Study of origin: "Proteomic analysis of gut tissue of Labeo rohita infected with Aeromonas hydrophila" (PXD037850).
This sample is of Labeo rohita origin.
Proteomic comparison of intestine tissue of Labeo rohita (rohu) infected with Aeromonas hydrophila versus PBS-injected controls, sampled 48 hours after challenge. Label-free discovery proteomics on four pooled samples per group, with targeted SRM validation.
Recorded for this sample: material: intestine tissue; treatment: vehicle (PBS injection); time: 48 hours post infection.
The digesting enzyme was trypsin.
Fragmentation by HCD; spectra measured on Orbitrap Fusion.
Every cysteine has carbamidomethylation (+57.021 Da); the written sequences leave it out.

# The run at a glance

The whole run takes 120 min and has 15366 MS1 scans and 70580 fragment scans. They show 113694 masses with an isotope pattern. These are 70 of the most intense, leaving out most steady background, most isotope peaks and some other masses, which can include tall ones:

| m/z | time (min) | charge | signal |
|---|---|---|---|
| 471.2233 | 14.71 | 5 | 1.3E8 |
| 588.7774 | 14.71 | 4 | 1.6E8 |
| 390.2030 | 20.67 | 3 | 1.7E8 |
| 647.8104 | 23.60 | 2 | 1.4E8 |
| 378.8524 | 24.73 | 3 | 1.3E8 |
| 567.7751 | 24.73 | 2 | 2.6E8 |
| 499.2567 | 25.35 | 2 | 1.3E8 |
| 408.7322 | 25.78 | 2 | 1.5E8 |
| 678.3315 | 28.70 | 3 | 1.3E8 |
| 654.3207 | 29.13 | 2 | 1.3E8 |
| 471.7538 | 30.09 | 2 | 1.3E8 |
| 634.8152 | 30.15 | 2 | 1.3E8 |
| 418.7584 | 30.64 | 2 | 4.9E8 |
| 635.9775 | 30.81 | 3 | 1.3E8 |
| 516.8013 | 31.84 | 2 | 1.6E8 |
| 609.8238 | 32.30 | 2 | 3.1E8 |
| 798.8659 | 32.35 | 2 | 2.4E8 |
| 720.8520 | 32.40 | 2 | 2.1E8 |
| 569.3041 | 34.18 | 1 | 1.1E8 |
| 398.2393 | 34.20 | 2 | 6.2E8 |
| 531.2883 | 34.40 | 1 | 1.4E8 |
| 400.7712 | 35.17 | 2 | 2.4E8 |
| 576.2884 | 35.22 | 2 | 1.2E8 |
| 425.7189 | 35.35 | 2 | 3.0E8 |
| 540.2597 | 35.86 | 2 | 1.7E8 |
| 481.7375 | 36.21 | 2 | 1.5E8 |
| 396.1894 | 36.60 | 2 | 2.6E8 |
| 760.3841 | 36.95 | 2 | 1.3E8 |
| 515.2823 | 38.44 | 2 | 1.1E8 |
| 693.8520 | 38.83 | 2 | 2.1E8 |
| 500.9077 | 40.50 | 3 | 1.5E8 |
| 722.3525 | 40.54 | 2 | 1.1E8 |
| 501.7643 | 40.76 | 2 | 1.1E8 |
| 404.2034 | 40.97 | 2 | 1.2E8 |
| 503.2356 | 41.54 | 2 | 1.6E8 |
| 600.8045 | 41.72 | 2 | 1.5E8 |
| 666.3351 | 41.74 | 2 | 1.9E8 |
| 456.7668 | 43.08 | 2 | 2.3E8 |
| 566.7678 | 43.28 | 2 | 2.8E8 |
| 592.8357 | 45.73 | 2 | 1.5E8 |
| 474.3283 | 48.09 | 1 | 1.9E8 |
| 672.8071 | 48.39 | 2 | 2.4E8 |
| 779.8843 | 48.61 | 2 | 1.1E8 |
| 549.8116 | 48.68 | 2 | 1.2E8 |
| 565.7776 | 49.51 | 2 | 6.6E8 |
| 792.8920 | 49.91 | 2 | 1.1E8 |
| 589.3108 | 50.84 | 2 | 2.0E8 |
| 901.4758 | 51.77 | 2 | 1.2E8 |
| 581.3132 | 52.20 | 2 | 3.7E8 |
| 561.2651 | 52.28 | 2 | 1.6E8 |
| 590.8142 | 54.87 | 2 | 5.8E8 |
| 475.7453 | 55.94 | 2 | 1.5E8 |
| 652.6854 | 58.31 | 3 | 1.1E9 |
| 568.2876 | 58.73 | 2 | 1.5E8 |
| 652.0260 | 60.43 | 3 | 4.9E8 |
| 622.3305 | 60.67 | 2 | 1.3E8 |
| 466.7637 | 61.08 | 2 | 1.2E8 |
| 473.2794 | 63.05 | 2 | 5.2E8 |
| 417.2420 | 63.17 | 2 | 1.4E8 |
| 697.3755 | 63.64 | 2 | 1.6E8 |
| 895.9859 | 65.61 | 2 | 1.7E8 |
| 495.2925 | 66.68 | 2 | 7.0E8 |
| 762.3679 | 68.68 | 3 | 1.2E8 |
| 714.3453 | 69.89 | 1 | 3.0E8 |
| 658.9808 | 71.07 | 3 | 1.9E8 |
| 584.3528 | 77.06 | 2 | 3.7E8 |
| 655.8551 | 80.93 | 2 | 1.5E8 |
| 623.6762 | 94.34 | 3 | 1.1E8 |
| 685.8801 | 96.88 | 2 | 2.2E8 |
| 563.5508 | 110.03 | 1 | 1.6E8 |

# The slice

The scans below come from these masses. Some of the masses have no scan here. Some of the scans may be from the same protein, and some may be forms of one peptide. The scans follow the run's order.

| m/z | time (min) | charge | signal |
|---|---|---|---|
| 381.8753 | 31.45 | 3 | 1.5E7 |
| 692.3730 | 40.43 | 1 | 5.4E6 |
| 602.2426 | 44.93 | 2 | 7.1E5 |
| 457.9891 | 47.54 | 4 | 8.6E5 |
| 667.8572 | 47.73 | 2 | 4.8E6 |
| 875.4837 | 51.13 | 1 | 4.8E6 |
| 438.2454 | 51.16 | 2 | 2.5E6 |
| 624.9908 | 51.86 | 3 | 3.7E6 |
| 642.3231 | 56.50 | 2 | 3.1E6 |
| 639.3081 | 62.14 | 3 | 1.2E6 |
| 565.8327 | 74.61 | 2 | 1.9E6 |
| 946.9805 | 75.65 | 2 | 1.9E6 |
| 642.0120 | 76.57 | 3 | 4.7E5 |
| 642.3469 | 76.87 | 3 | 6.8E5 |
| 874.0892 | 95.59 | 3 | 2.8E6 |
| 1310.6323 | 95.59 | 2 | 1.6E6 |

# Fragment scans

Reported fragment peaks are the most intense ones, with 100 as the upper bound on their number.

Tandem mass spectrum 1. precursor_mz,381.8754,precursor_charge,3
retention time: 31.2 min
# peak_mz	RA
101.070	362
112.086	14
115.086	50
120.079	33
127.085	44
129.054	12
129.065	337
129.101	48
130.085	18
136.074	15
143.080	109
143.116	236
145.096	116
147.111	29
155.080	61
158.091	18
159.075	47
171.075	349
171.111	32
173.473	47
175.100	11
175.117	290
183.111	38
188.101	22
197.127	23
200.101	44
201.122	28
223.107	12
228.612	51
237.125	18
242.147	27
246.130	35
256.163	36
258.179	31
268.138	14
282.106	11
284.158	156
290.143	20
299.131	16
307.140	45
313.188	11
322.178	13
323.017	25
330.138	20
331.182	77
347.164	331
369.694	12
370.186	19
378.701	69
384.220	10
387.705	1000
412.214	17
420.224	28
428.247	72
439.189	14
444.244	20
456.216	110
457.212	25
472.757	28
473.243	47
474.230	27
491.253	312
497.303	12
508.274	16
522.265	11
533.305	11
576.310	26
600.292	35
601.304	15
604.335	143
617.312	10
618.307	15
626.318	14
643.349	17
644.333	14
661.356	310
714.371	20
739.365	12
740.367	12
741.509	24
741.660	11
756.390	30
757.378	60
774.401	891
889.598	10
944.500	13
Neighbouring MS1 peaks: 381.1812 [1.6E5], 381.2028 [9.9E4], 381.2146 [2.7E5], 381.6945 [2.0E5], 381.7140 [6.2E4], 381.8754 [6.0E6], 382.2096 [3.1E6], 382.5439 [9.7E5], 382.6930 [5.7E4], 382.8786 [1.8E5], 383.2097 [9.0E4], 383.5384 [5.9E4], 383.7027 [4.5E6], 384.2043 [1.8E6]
Marked peaks: no assignments
Proposed peptides: not identified

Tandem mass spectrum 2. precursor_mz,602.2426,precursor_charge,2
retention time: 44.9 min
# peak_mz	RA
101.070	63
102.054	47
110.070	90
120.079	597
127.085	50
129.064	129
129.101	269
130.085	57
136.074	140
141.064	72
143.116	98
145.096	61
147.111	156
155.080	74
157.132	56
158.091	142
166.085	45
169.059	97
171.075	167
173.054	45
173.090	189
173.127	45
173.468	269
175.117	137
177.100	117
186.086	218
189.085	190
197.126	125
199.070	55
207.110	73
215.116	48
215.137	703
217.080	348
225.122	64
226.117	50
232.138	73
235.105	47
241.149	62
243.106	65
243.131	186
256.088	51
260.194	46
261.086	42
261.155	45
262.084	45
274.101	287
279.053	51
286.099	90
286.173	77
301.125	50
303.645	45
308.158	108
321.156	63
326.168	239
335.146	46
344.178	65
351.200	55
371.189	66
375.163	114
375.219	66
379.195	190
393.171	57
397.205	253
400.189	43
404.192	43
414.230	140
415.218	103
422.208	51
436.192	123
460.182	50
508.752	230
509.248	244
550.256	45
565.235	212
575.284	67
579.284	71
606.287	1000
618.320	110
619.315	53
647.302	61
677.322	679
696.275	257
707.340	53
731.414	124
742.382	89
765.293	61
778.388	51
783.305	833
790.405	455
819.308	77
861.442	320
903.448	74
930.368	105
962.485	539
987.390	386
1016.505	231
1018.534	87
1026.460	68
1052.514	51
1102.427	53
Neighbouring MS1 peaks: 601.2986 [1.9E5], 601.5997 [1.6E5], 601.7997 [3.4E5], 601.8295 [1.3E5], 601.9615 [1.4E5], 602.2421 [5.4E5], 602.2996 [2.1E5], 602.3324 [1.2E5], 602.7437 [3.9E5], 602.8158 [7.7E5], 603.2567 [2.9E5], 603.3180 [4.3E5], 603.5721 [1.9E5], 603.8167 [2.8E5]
Marked peaks: y1 +R (175.12), y2 +C (335.15), y3 +T (436.19), y4 +E (565.24), y5 +M (696.28), y6 +S (783.31), y7 +F (930.37), y8 +G (987.39), y9 +D (1102.43), b2 +TD (217.08), b3 +G (274.10), y1-NH3 (158.09), y6-H2O (765.29), b2-H2O (199.07), b3-H2O (256.09), a2 (189.09), Imm-E (102.05), Imm-F (120.08)
Proposed peptides:
* TDGFSMETCR 99%
Protein: Calpain-2 catalytic subunit-like protein (ROHU_009303, A0A498MZM9)

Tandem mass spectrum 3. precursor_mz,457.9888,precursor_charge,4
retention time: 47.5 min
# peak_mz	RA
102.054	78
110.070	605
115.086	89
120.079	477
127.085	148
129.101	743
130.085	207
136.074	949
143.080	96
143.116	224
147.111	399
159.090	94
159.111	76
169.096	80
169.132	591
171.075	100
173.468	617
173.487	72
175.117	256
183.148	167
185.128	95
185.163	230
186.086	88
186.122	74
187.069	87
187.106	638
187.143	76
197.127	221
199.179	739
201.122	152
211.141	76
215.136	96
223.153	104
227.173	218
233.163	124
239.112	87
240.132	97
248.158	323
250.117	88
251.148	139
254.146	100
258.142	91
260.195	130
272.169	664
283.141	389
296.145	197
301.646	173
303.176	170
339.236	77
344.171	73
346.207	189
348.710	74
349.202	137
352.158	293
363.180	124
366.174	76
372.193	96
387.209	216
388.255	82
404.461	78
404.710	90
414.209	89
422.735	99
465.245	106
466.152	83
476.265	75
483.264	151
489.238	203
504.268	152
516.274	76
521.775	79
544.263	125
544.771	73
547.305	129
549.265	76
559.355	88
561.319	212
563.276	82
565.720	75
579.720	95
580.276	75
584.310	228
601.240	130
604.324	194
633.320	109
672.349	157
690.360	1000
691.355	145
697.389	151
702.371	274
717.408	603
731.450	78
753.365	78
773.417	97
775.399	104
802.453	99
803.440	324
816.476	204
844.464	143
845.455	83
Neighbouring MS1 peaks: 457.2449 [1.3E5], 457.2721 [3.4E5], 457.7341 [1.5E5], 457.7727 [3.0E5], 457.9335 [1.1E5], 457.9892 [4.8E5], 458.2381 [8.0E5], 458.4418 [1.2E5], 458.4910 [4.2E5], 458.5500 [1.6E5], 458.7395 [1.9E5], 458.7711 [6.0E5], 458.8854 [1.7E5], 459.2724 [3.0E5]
Marked peaks: y1 +K (147.11), y3 +AQ (346.21), y4 +H (483.26), y5 +T (584.31), y6 +L (697.39), y6++ (349.20), y7 +F (844.46), y7++ (422.74), y8++ +Y (504.27), y13++++ (404.46), b3 +DVH (352.16), b4 +L (465.25), b5 +D (580.28), y1-H2O (129.10), y1-NH3 (130.09), y2-NH3 (258.14), b6-H2O (690.36), a2 (187.11), int. HLD (366.17), Imm-H (110.07), Imm-F (120.08), Imm-Y (136.07), y13++++ isotope (404.71)
Proposed peptides:
* DVHLDKNYFLTHAQK 99%
Protein: Calpain-2 catalytic subunit-like protein (ROHU_009303, A0A498MZM9)

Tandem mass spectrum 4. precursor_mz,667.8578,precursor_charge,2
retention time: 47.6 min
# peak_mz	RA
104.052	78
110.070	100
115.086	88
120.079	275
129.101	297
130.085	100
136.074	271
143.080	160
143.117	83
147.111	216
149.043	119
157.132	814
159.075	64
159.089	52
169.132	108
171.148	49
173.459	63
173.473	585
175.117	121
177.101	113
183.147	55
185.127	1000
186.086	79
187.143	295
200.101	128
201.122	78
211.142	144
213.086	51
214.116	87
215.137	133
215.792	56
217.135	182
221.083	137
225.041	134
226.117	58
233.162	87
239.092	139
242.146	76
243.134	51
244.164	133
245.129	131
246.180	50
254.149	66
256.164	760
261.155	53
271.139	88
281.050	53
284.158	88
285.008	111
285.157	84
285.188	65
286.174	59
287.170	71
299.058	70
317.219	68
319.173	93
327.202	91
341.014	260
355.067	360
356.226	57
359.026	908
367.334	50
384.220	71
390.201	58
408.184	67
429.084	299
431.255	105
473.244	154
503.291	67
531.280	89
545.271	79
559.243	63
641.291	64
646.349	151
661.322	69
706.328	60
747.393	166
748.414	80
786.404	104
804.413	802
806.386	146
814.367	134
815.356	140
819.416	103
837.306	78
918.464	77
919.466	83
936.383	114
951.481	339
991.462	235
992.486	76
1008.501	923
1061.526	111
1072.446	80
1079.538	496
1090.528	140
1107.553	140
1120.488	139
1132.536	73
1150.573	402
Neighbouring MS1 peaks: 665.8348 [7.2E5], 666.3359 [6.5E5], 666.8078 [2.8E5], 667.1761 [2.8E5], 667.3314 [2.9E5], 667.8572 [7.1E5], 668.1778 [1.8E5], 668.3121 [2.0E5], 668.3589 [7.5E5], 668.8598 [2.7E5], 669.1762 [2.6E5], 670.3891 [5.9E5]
Marked peaks: y1 +K (147.11), y2 +V (246.18), y3 +A (317.22), y4 +N (431.26), y6 +NT (646.35), y7 +T (747.39), y8 +G (804.41), y9 +F (951.48), y10 +G (1008.50), y11 +A (1079.54), y12 +A (1150.57), b2 +AL (185.13), b3 +A (256.16), b4 +A (327.20), b5 +G (384.22), y1-H2O (129.10), y1-NH3 (130.09), y8-H2O (786.40), y11-H2O (1061.53), a2 (157.13), a5 (356.23), int. AA-CO (115.09), int. AA (143.08), int. GT (159.08), int. NA (186.09), int. AAG (200.10), Imm-F (120.08)
Proposed peptides:
* ALAAGFGTNTNAVK 99%
Protein: Calpain-2 catalytic subunit-like protein (ROHU_009303, A0A498MZM9)

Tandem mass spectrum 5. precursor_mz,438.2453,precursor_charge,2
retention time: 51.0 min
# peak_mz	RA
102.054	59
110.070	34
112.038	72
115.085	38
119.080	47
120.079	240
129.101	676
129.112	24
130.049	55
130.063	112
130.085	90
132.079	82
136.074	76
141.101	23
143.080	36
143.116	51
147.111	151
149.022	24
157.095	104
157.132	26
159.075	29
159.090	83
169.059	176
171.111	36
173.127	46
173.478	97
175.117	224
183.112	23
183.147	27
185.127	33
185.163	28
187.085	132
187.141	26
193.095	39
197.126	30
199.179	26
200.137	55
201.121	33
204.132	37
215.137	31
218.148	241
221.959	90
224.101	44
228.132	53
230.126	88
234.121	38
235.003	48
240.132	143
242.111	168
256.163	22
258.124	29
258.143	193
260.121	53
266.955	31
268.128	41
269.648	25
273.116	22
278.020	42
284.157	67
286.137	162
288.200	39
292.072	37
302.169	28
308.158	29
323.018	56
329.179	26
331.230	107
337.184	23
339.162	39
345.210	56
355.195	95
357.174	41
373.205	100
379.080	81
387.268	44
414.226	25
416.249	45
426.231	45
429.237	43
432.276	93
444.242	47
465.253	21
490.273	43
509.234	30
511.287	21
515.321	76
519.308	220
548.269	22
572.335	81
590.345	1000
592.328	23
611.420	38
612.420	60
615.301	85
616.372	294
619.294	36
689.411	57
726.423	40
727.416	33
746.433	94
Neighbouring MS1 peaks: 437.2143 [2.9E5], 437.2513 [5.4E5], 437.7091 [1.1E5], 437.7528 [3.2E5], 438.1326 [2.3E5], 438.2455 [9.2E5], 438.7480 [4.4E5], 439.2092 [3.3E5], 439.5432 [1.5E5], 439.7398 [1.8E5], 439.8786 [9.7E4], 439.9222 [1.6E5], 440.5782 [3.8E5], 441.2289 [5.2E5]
Marked peaks: y1 +K (147.11), y2 +A (218.15), y3 +L (331.23), y4 +T (432.28), y5 +S (519.31), y6 +A (590.35), y7 +V (689.41), y7++ (345.21), y8 +G (746.43), b1 +(ac)-S (130.05), b3 +GV (286.14), b4 +A (357.17), y1-H2O (129.10), y1-NH3 (130.09), y2-H2O (200.14), y2-NH3 (201.12), y6-H2O (572.34), b2-H2O (169.06), b3-H2O (268.13), b4-H2O (339.16), a1 (102.05), a2 (159.08), a3 (258.14), a4 (329.18), p-H2O++ (429.24), int. GVA (228.13), int. AST-H2O (242.11), int. AST (260.12), int. STL-H2O (284.16), int. STL (302.17), int. ASTL (373.21)
Proposed peptides:
* (ac)-SGVASTLAK 99%
Protein: Calpain-2 catalytic subunit-like protein (ROHU_009303, A0A498MZM9)

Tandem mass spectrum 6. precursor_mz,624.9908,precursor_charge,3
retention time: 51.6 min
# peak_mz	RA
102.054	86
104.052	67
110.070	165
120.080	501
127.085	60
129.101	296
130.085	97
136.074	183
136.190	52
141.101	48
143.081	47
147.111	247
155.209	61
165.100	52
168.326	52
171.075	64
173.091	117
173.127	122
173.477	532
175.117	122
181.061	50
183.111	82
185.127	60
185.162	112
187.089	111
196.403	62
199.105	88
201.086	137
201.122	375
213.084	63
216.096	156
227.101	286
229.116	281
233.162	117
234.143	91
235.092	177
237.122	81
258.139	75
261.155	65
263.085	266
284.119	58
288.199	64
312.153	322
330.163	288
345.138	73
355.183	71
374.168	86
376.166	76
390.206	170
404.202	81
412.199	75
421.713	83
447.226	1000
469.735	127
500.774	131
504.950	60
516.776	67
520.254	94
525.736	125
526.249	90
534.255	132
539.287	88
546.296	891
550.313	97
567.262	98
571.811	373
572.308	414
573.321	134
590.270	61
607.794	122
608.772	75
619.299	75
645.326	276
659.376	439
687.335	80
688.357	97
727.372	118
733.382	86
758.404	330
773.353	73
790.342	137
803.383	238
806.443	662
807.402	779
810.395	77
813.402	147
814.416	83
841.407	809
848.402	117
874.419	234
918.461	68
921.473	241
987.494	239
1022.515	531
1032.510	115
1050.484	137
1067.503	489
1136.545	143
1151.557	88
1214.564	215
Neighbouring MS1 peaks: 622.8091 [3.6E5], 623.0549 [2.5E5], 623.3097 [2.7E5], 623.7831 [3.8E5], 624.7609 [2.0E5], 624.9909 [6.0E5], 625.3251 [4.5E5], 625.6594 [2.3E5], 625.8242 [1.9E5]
Marked peaks: y1 +R (175.12), y4 +GAS (390.21), y5 +G (447.23), y6 +V (546.30), y7 +I (659.38), y8 +F (806.44), y10++ +PE (516.78), y16++ (810.40), b5 (539.29), b7 +TS (727.37), b8 +N (841.41), b9++ +P (469.74), b10 +E (1067.50), b10++ (534.26), b11 +F (1214.56), b11++ (607.79), y9-NH3 (918.46), b6-NH3++ (312.15), b7-H2O++ (355.18), b8-H2O++ (412.20), b10-NH3 (1050.48), b10-NH3++ (525.74), p-NH3+++ (619.30), int. GAS (216.10), int. PGE (284.12), int. EVT (330.16), int. PEF (374.17), Imm-E (102.05), Imm-F (120.08)
Proposed peptides:
* RPGEVTSNPEFIVGGASR 99%
Protein: Calpain-2 catalytic subunit-like protein (ROHU_009303, A0A498MZM9)

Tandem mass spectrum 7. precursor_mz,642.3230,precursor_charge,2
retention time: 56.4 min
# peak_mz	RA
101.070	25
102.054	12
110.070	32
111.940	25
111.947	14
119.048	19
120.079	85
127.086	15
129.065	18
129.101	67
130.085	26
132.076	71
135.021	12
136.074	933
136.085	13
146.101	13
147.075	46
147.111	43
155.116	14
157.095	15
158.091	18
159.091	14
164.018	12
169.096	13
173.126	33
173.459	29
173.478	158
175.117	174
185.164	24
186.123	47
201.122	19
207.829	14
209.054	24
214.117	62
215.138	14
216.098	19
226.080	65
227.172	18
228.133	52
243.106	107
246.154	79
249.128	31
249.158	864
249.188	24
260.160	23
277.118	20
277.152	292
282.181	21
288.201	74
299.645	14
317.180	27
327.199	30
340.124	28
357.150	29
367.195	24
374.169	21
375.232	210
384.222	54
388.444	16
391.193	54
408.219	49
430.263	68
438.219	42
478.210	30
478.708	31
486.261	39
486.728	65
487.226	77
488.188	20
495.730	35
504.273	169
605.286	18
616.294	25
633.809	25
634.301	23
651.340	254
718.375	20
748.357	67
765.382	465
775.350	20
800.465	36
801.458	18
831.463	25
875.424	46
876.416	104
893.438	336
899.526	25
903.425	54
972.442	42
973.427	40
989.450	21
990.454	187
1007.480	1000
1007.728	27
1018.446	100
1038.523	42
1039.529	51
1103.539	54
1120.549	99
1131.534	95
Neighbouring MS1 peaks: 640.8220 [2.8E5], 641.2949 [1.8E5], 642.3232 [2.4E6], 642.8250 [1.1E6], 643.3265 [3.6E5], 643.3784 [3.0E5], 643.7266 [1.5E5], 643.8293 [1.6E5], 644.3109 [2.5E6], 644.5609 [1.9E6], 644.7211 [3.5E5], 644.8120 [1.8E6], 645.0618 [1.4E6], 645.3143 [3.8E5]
Marked peaks: y1 +R (175.12), y2 +L (288.20), y3 +S (375.23), y4 +E (504.27), y5 +F (651.34), y6 +N (765.38), y7 +Q (893.44), y8 +N (1007.48), b2 +YL (277.15), b3 +N (391.19), y1-NH3 (158.09), y4-H2O (486.26), y6-NH3 (748.36), y7-H2O (875.42), y7-NH3 (876.42), y7-H2O++ (438.22), y8-NH3 (990.45), y8-NH3++ (495.73), y9-NH3 (1103.54), b3-NH3 (374.17), a2 (249.16), p-NH3++ (633.81), int. SL-CO (173.13), int. SL (201.12), int. LN (228.13), int. NQ (243.11), int. FE (277.12), int. NQN (357.15), Imm-Q (101.07), Imm-E (102.05), Imm-F (120.08), Imm-Y (136.07)
Proposed peptides:
* YLNQNFESLR 99%
Protein: Calpain-2 catalytic subunit-like protein (ROHU_009303, A0A498MZM9)

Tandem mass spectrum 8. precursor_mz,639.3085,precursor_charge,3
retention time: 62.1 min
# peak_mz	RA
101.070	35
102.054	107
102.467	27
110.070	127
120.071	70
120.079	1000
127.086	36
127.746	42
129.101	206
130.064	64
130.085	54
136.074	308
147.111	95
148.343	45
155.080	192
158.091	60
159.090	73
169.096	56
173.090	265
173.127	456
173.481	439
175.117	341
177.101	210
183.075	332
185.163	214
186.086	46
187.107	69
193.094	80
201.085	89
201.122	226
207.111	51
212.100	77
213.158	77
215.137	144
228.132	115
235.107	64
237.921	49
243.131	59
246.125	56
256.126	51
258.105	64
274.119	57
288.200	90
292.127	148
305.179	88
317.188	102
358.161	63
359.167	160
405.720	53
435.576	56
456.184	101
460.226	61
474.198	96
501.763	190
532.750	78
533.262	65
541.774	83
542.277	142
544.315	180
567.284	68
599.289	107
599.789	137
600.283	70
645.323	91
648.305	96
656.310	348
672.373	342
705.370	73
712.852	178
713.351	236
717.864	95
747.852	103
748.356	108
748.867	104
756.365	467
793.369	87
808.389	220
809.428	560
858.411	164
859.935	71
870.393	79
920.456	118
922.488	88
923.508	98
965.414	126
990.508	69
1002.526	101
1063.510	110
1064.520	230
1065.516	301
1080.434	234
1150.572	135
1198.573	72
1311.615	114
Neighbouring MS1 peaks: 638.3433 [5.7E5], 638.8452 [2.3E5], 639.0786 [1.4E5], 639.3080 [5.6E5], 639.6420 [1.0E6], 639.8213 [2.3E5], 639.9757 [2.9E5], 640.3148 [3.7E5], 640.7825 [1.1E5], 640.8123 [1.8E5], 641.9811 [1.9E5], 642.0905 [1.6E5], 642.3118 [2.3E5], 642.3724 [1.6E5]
Marked peaks: y1 +R (175.12), y3 +AA (317.19), y5 +NL (544.32), y6 +Q (672.37), y7 +H (809.43), y9++ +CI (541.77), y10++ +D (599.29), y11 +N (1311.62), y11++ (656.31), y12++ +L (712.85), y13++ +S (756.37), y15++ +GF (858.41), b2 +EA (201.09), b3 +G (258.11), y1-NH3 (158.09), y9-NH3 (1065.52), y9-NH3++ (533.26), y13-NH3++ (747.85), b2-H2O (183.08), b5-H2O (474.20), a1 (102.05), a2 (173.09), int. SL-CO (173.13), int. SL (201.12), int. FS-CO (207.11), int. LN (228.13), int. FS (235.11), int. CI-CO (246.13), int. CI (274.12), int. GFS (292.13), Imm-Q (101.07), Imm-H (110.07), Imm-F (120.08), y10++ isotope (599.79), y12++ isotope (713.35), y13-NH3++ isotope (748.36)
Proposed peptides:
* EAGFSLNDCIHQNLAAR 99%
Protein: Calpain-2 catalytic subunit-like protein (ROHU_009303, A0A498MZM9)

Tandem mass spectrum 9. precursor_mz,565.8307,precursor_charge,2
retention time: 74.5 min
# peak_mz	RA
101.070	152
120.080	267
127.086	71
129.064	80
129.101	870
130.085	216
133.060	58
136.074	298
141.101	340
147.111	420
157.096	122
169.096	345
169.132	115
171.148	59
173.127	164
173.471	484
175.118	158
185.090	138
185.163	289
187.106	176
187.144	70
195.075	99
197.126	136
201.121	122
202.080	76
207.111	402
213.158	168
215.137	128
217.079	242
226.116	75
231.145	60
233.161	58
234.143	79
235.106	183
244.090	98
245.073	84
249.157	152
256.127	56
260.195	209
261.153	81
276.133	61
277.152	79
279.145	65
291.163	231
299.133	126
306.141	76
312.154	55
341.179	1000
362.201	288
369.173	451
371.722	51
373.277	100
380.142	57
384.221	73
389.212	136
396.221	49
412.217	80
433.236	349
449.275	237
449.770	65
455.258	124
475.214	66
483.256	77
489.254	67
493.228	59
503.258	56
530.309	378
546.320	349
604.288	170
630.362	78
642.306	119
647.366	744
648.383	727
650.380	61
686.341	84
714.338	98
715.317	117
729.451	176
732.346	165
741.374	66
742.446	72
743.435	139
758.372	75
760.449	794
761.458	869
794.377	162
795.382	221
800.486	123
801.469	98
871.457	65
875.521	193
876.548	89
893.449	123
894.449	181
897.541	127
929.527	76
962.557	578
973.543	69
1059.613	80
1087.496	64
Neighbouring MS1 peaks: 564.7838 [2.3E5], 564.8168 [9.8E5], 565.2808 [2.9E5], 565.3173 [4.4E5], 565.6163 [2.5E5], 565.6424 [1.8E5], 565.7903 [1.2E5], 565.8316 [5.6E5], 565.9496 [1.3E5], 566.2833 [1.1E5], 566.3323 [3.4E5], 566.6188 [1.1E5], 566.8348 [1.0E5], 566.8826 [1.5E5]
Marked peaks: y1 +K (147.11), y2 +I (260.20), y3 +I (373.28), y7 (875.52), y8 +S (962.56), y9 +P (1059.61), y9++ (530.31), b2 +AP (169.10), b3 +S (256.13), b5 +NI (483.26), b7 +FQ (758.37), b8 +I (871.46), y1-H2O (129.10), y1-NH3 (130.09), a2 (141.10), a5 (455.26), Imm-Q (101.07), Imm-F (120.08)
Proposed peptides:
* APSNIFQIIK 99%
Protein: Calpain-2 catalytic subunit-like protein (ROHU_009303, A0A498MZM9)

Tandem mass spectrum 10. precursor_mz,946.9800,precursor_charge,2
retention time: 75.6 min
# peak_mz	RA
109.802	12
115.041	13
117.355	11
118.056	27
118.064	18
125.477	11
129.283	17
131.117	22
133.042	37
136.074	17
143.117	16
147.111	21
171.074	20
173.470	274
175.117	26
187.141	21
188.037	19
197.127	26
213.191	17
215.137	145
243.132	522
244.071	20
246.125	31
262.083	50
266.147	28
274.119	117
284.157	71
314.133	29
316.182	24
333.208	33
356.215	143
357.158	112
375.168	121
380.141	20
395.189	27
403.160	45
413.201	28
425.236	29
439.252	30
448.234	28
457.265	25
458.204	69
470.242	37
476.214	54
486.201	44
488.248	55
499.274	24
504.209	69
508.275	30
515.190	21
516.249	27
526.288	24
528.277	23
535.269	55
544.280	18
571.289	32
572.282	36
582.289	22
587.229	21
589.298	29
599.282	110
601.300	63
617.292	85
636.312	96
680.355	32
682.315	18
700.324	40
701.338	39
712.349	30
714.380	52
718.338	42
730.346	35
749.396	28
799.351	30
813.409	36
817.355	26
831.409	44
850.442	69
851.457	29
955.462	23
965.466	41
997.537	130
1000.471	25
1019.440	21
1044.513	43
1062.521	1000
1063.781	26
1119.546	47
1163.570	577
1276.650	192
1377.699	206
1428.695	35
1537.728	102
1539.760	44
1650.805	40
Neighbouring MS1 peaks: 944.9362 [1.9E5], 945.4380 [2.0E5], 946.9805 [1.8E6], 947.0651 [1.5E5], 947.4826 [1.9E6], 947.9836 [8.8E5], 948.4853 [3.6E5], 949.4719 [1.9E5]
Marked peaks: y1 +K (147.11), y3 +SV (333.21), y4 +D (448.23), y5 +S (535.27), y6 +T (636.31), y7 +L (749.40), y8 +T (850.44), y9 +D (965.47), y10 +P (1062.52), y11 +T (1163.57), y11++ (582.29), y12 +L (1276.65), y13 +T (1377.70), y14 +C (1537.73), y15 +I (1650.81), b2 +IE (243.13), b3 +I (356.22), b4 +C (516.25), b5 +T (617.29), y3-NH3 (316.18), y10-H2O (1044.51), y13-H2O++ (680.36), b5-H2O (599.28), b7-H2O (813.41), a2 (215.14), a4 (488.25), a5 (589.30), int. CT-H2O (244.07), int. IC-CO (246.13), int. CT (262.08), int. IC (274.12), int. TPD (314.13), int. ICT-H2O (357.16), int. ICT (375.17), int. EIC (403.16), int. CTLT (476.21), int. EICT (504.21), Imm-C(cam) (133.04)
Proposed peptides:
* IEICTLTPDTLTSDSVK 99%
Protein: Calpain-2 catalytic subunit-like protein (ROHU_009303, A0A498MZM9)

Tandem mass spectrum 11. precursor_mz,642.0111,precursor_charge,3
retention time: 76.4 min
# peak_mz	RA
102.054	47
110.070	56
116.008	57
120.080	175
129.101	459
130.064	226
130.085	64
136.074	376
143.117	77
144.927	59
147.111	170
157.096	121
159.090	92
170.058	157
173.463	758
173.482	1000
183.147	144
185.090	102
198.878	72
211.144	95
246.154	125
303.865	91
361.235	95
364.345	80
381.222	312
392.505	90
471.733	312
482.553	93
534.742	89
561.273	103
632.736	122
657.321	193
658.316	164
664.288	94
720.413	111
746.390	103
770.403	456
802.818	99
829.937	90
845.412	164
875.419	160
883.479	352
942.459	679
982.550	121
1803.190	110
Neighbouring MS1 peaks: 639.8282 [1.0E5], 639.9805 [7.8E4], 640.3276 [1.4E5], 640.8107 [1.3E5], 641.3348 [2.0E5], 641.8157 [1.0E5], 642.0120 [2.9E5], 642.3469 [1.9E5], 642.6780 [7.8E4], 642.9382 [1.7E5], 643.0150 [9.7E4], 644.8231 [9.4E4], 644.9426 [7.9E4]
Marked peaks: y1 +K (147.11), y3 +PH (381.22), y7 (845.41), y8 +P (942.46), y8++ (471.73), b2 +LP (211.14), b6 (657.32), b7 +L (770.40), b8 +I (883.48), b9 +V (982.55), y1-H2O (129.10), y1-NH3 (130.09), a2 (183.15), int. PS-CO (157.10), int. PS (185.09), Imm-E (102.05), Imm-H (110.07), Imm-F (120.08), Imm-Y (136.07)
Proposed peptides:
* LPPGEYLIVPSTFEPHK 99%
Protein: Calpain-2 catalytic subunit-like protein (ROHU_009303, A0A498MZM9)

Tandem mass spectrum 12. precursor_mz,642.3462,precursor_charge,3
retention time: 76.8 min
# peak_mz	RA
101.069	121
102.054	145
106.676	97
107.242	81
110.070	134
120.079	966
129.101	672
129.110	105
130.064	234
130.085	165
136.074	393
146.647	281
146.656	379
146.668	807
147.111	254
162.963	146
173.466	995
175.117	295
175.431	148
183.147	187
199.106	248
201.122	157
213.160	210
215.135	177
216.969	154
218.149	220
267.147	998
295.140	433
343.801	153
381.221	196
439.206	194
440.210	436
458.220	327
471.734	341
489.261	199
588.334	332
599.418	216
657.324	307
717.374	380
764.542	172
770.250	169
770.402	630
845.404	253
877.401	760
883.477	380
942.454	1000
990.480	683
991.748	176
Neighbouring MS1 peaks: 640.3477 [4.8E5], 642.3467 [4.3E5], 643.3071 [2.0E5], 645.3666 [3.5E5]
Marked peaks: y1 +K (147.11), y3 +PH (381.22), y7 (845.40), y8 +P (942.45), y8++ (471.73), b6 (657.32), b7 +L (770.40), b8 +I (883.48), y1-H2O (129.10), y1-NH3 (130.09), y2-NH3 (267.15), a2 (183.15), Imm-E (102.05), Imm-H (110.07), Imm-F (120.08), Imm-Y (136.07)
Proposed peptides:
* LPPGEYLIVPSTFEPHK with an M+1 precursor 90%
Protein: Calpain-2 catalytic subunit-like protein (ROHU_009303, A0A498MZM9)

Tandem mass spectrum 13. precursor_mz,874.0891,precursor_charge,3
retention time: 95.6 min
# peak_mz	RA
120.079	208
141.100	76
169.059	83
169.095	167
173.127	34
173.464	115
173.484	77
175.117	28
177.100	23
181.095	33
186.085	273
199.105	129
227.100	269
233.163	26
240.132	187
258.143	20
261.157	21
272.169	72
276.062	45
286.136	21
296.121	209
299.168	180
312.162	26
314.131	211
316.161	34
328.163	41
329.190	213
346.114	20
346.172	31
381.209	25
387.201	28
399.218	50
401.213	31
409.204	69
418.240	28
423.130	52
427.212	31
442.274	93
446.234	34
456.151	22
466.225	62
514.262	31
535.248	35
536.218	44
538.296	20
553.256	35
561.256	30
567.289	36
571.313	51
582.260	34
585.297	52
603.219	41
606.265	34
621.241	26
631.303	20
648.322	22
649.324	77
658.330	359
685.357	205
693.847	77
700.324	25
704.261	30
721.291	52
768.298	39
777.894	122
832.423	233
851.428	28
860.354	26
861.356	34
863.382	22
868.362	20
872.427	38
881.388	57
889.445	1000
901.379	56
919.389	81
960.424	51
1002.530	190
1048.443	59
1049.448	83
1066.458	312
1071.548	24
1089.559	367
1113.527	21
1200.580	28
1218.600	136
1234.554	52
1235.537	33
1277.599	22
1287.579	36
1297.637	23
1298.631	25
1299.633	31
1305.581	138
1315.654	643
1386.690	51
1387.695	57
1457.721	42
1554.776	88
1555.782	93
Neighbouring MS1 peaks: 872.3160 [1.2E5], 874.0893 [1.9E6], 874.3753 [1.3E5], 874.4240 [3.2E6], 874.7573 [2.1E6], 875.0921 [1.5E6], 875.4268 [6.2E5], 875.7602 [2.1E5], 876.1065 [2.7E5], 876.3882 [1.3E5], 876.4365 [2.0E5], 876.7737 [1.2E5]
Marked peaks: y1 +R (175.12), y2 +P (272.17), y3 +G (329.19), y4 +L (442.27), y5 +E (571.31), y6 +N (685.36), y7 +F (832.42), y8 +G (889.45), y9 +L (1002.53), y10 +S (1089.56), y11 +E (1218.60), y12 +P (1315.65), y12++ (658.33), y13 +A (1386.69), y13++ (693.85), y14 +A (1457.72), y15 +P (1554.78), y15++ (777.89), y16++ +F (851.43), b2 +GQ (186.09), b3 +L (299.17), b4 +F (446.23), b5 +C (606.27), b6 +D (721.29), b8 +PT (919.39), b9 +F (1066.46), b11 +PA (1234.55), b12 +A (1305.58), y3-NH3 (312.16), y10-H2O (1071.55), y11-H2O (1200.58), y12-H2O (1297.64), y12-NH3 (1298.63), y12-H2O++ (649.32), b2-NH3 (169.06), b6-NH3 (704.26), b8-H2O (901.38), b9-H2O (1048.44), b12-H2O (1287.58), a4 (418.24), int. PA-CO (141.10), int. PA (169.10), int. PT-H2O (181.10), int. PT (199.11), int. PE (227.10), int. LF-CO (233.16), int. PAA (240.13), int. SLG (258.14), int. LF (261.16), int. CD (276.06), int. DPT-H2O (296.12), int. DPT (314.13), int. FPA (316.16), int. PTF-H2O (328.16), int. PTF (346.17), int. FPAA (387.20), int. FCD (423.13), int. PESL (427.21), int. PAAPE (466.23), int. PTFPA (514.26), int. PAAPES (553.26), int. PTFPAA (585.30), int. PESLGF (631.30), Imm-F (120.08), y12-NH3 isotope (1299.63), y13 isotope (1387.70), y15 isotope (1555.78)
Proposed peptides:
* GQLFCDPTFPAAPESLGFNELGPR 99%
Protein: Calpain-2 catalytic subunit-like protein (ROHU_009303, A0A498MZM9)

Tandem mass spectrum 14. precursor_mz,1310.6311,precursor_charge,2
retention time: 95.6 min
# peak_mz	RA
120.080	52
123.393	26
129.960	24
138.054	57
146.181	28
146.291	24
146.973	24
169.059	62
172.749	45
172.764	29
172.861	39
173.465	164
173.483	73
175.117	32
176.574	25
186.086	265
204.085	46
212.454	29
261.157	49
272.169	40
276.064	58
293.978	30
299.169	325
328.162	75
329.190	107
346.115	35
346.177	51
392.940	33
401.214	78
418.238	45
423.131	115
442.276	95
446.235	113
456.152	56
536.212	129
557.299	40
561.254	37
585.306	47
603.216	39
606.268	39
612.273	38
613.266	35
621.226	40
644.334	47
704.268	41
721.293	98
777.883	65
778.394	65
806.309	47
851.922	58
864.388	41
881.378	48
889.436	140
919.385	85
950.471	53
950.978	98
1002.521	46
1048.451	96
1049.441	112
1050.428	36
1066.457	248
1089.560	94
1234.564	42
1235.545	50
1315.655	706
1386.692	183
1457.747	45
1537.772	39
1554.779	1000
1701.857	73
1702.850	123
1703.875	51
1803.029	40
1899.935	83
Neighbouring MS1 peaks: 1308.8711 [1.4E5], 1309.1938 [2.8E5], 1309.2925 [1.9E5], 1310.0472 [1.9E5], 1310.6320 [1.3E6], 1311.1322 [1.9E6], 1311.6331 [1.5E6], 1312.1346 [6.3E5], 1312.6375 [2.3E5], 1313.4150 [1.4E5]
The same neutral mass as scan 13, at another charge and at about the same time. Recurring here: scan 13's y8, y9, y10, y12, y13, y14, y15 and y15++.
Marked peaks: y1 +R (175.12), y2 +P (272.17), y3 +G (329.19), y4 +L (442.28), y8 (889.44), y9 +L (1002.52), y10 +S (1089.56), y12 +PE (1315.66), y13 +A (1386.69), y14 +A (1457.75), y15 +P (1554.78), y15++ (777.88), y16 +F (1701.86), y18 +PT (1899.94), y18++ (950.47), b2 +GQ (186.09), b3 +L (299.17), b4 +F (446.24), b5 +C (606.27), b6 +D (721.29), b8 +PT (919.39), b9 +F (1066.46), b11 +PA (1234.56), y15-NH3 (1537.77), b2-NH3 (169.06), b6-NH3 (704.27), b9-H2O (1048.45), b9-NH3 (1049.44), a4 (418.24), int. LF (261.16), int. CD (276.06), int. FCD (423.13), int. LFCD (536.21), Imm-F (120.08), y18++ isotope (950.98), y16 isotope (1702.85)
Proposed peptides:
* GQLFCDPTFPAAPESLGFNELGPR 99%
Protein: Calpain-2 catalytic subunit-like protein (ROHU_009303, A0A498MZM9)

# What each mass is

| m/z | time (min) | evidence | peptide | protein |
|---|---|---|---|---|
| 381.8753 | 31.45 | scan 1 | no label | - |
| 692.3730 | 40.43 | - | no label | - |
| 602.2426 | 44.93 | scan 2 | TDGFSMETCR | Calpain-2 catalytic subunit-like protein (A0A498MZM9) |
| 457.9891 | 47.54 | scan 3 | DVHLDKNYFLTHAQK | Calpain-2 catalytic subunit-like protein (A0A498MZM9) |
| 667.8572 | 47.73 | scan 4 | ALAAGFGTNTNAVK | Calpain-2 catalytic subunit-like protein (A0A498MZM9) |
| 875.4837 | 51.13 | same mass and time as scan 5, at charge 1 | (ac)-SGVASTLAK | Calpain-2 catalytic subunit-like protein (A0A498MZM9) |
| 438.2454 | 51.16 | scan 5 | (ac)-SGVASTLAK | Calpain-2 catalytic subunit-like protein (A0A498MZM9) |
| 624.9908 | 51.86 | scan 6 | RPGEVTSNPEFIVGGASR | Calpain-2 catalytic subunit-like protein (A0A498MZM9) |
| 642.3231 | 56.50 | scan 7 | YLNQNFESLR | Calpain-2 catalytic subunit-like protein (A0A498MZM9) |
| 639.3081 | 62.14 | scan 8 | EAGFSLNDCIHQNLAAR | Calpain-2 catalytic subunit-like protein (A0A498MZM9) |
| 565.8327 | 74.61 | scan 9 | APSNIFQIIK | Calpain-2 catalytic subunit-like protein (A0A498MZM9) |
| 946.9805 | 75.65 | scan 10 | IEICTLTPDTLTSDSVK | Calpain-2 catalytic subunit-like protein (A0A498MZM9) |
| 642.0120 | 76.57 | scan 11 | LPPGEYLIVPSTFEPHK | Calpain-2 catalytic subunit-like protein (A0A498MZM9) |
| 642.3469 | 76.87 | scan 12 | LPPGEYLIVPSTFEPHK with an M+1 precursor | Calpain-2 catalytic subunit-like protein (A0A498MZM9) |
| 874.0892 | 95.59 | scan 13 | GQLFCDPTFPAAPESLGFNELGPR | Calpain-2 catalytic subunit-like protein (A0A498MZM9) |
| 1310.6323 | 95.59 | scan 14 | GQLFCDPTFPAAPESLGFNELGPR | Calpain-2 catalytic subunit-like protein (A0A498MZM9) |

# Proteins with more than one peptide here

- Scans 2, 3, 4, 5, 6, 7, 8, 9, 10, 11, 12, 13 and 14: 11 peptides of Calpain-2 catalytic subunit-like protein (ROHU_009303, A0A498MZM9). These scans cover residues 2-10, 13-36, 43-66, 77-94, 220-229, 336-352, 443-457, 475-491, 567-576 and 608-624 of its 675 residues.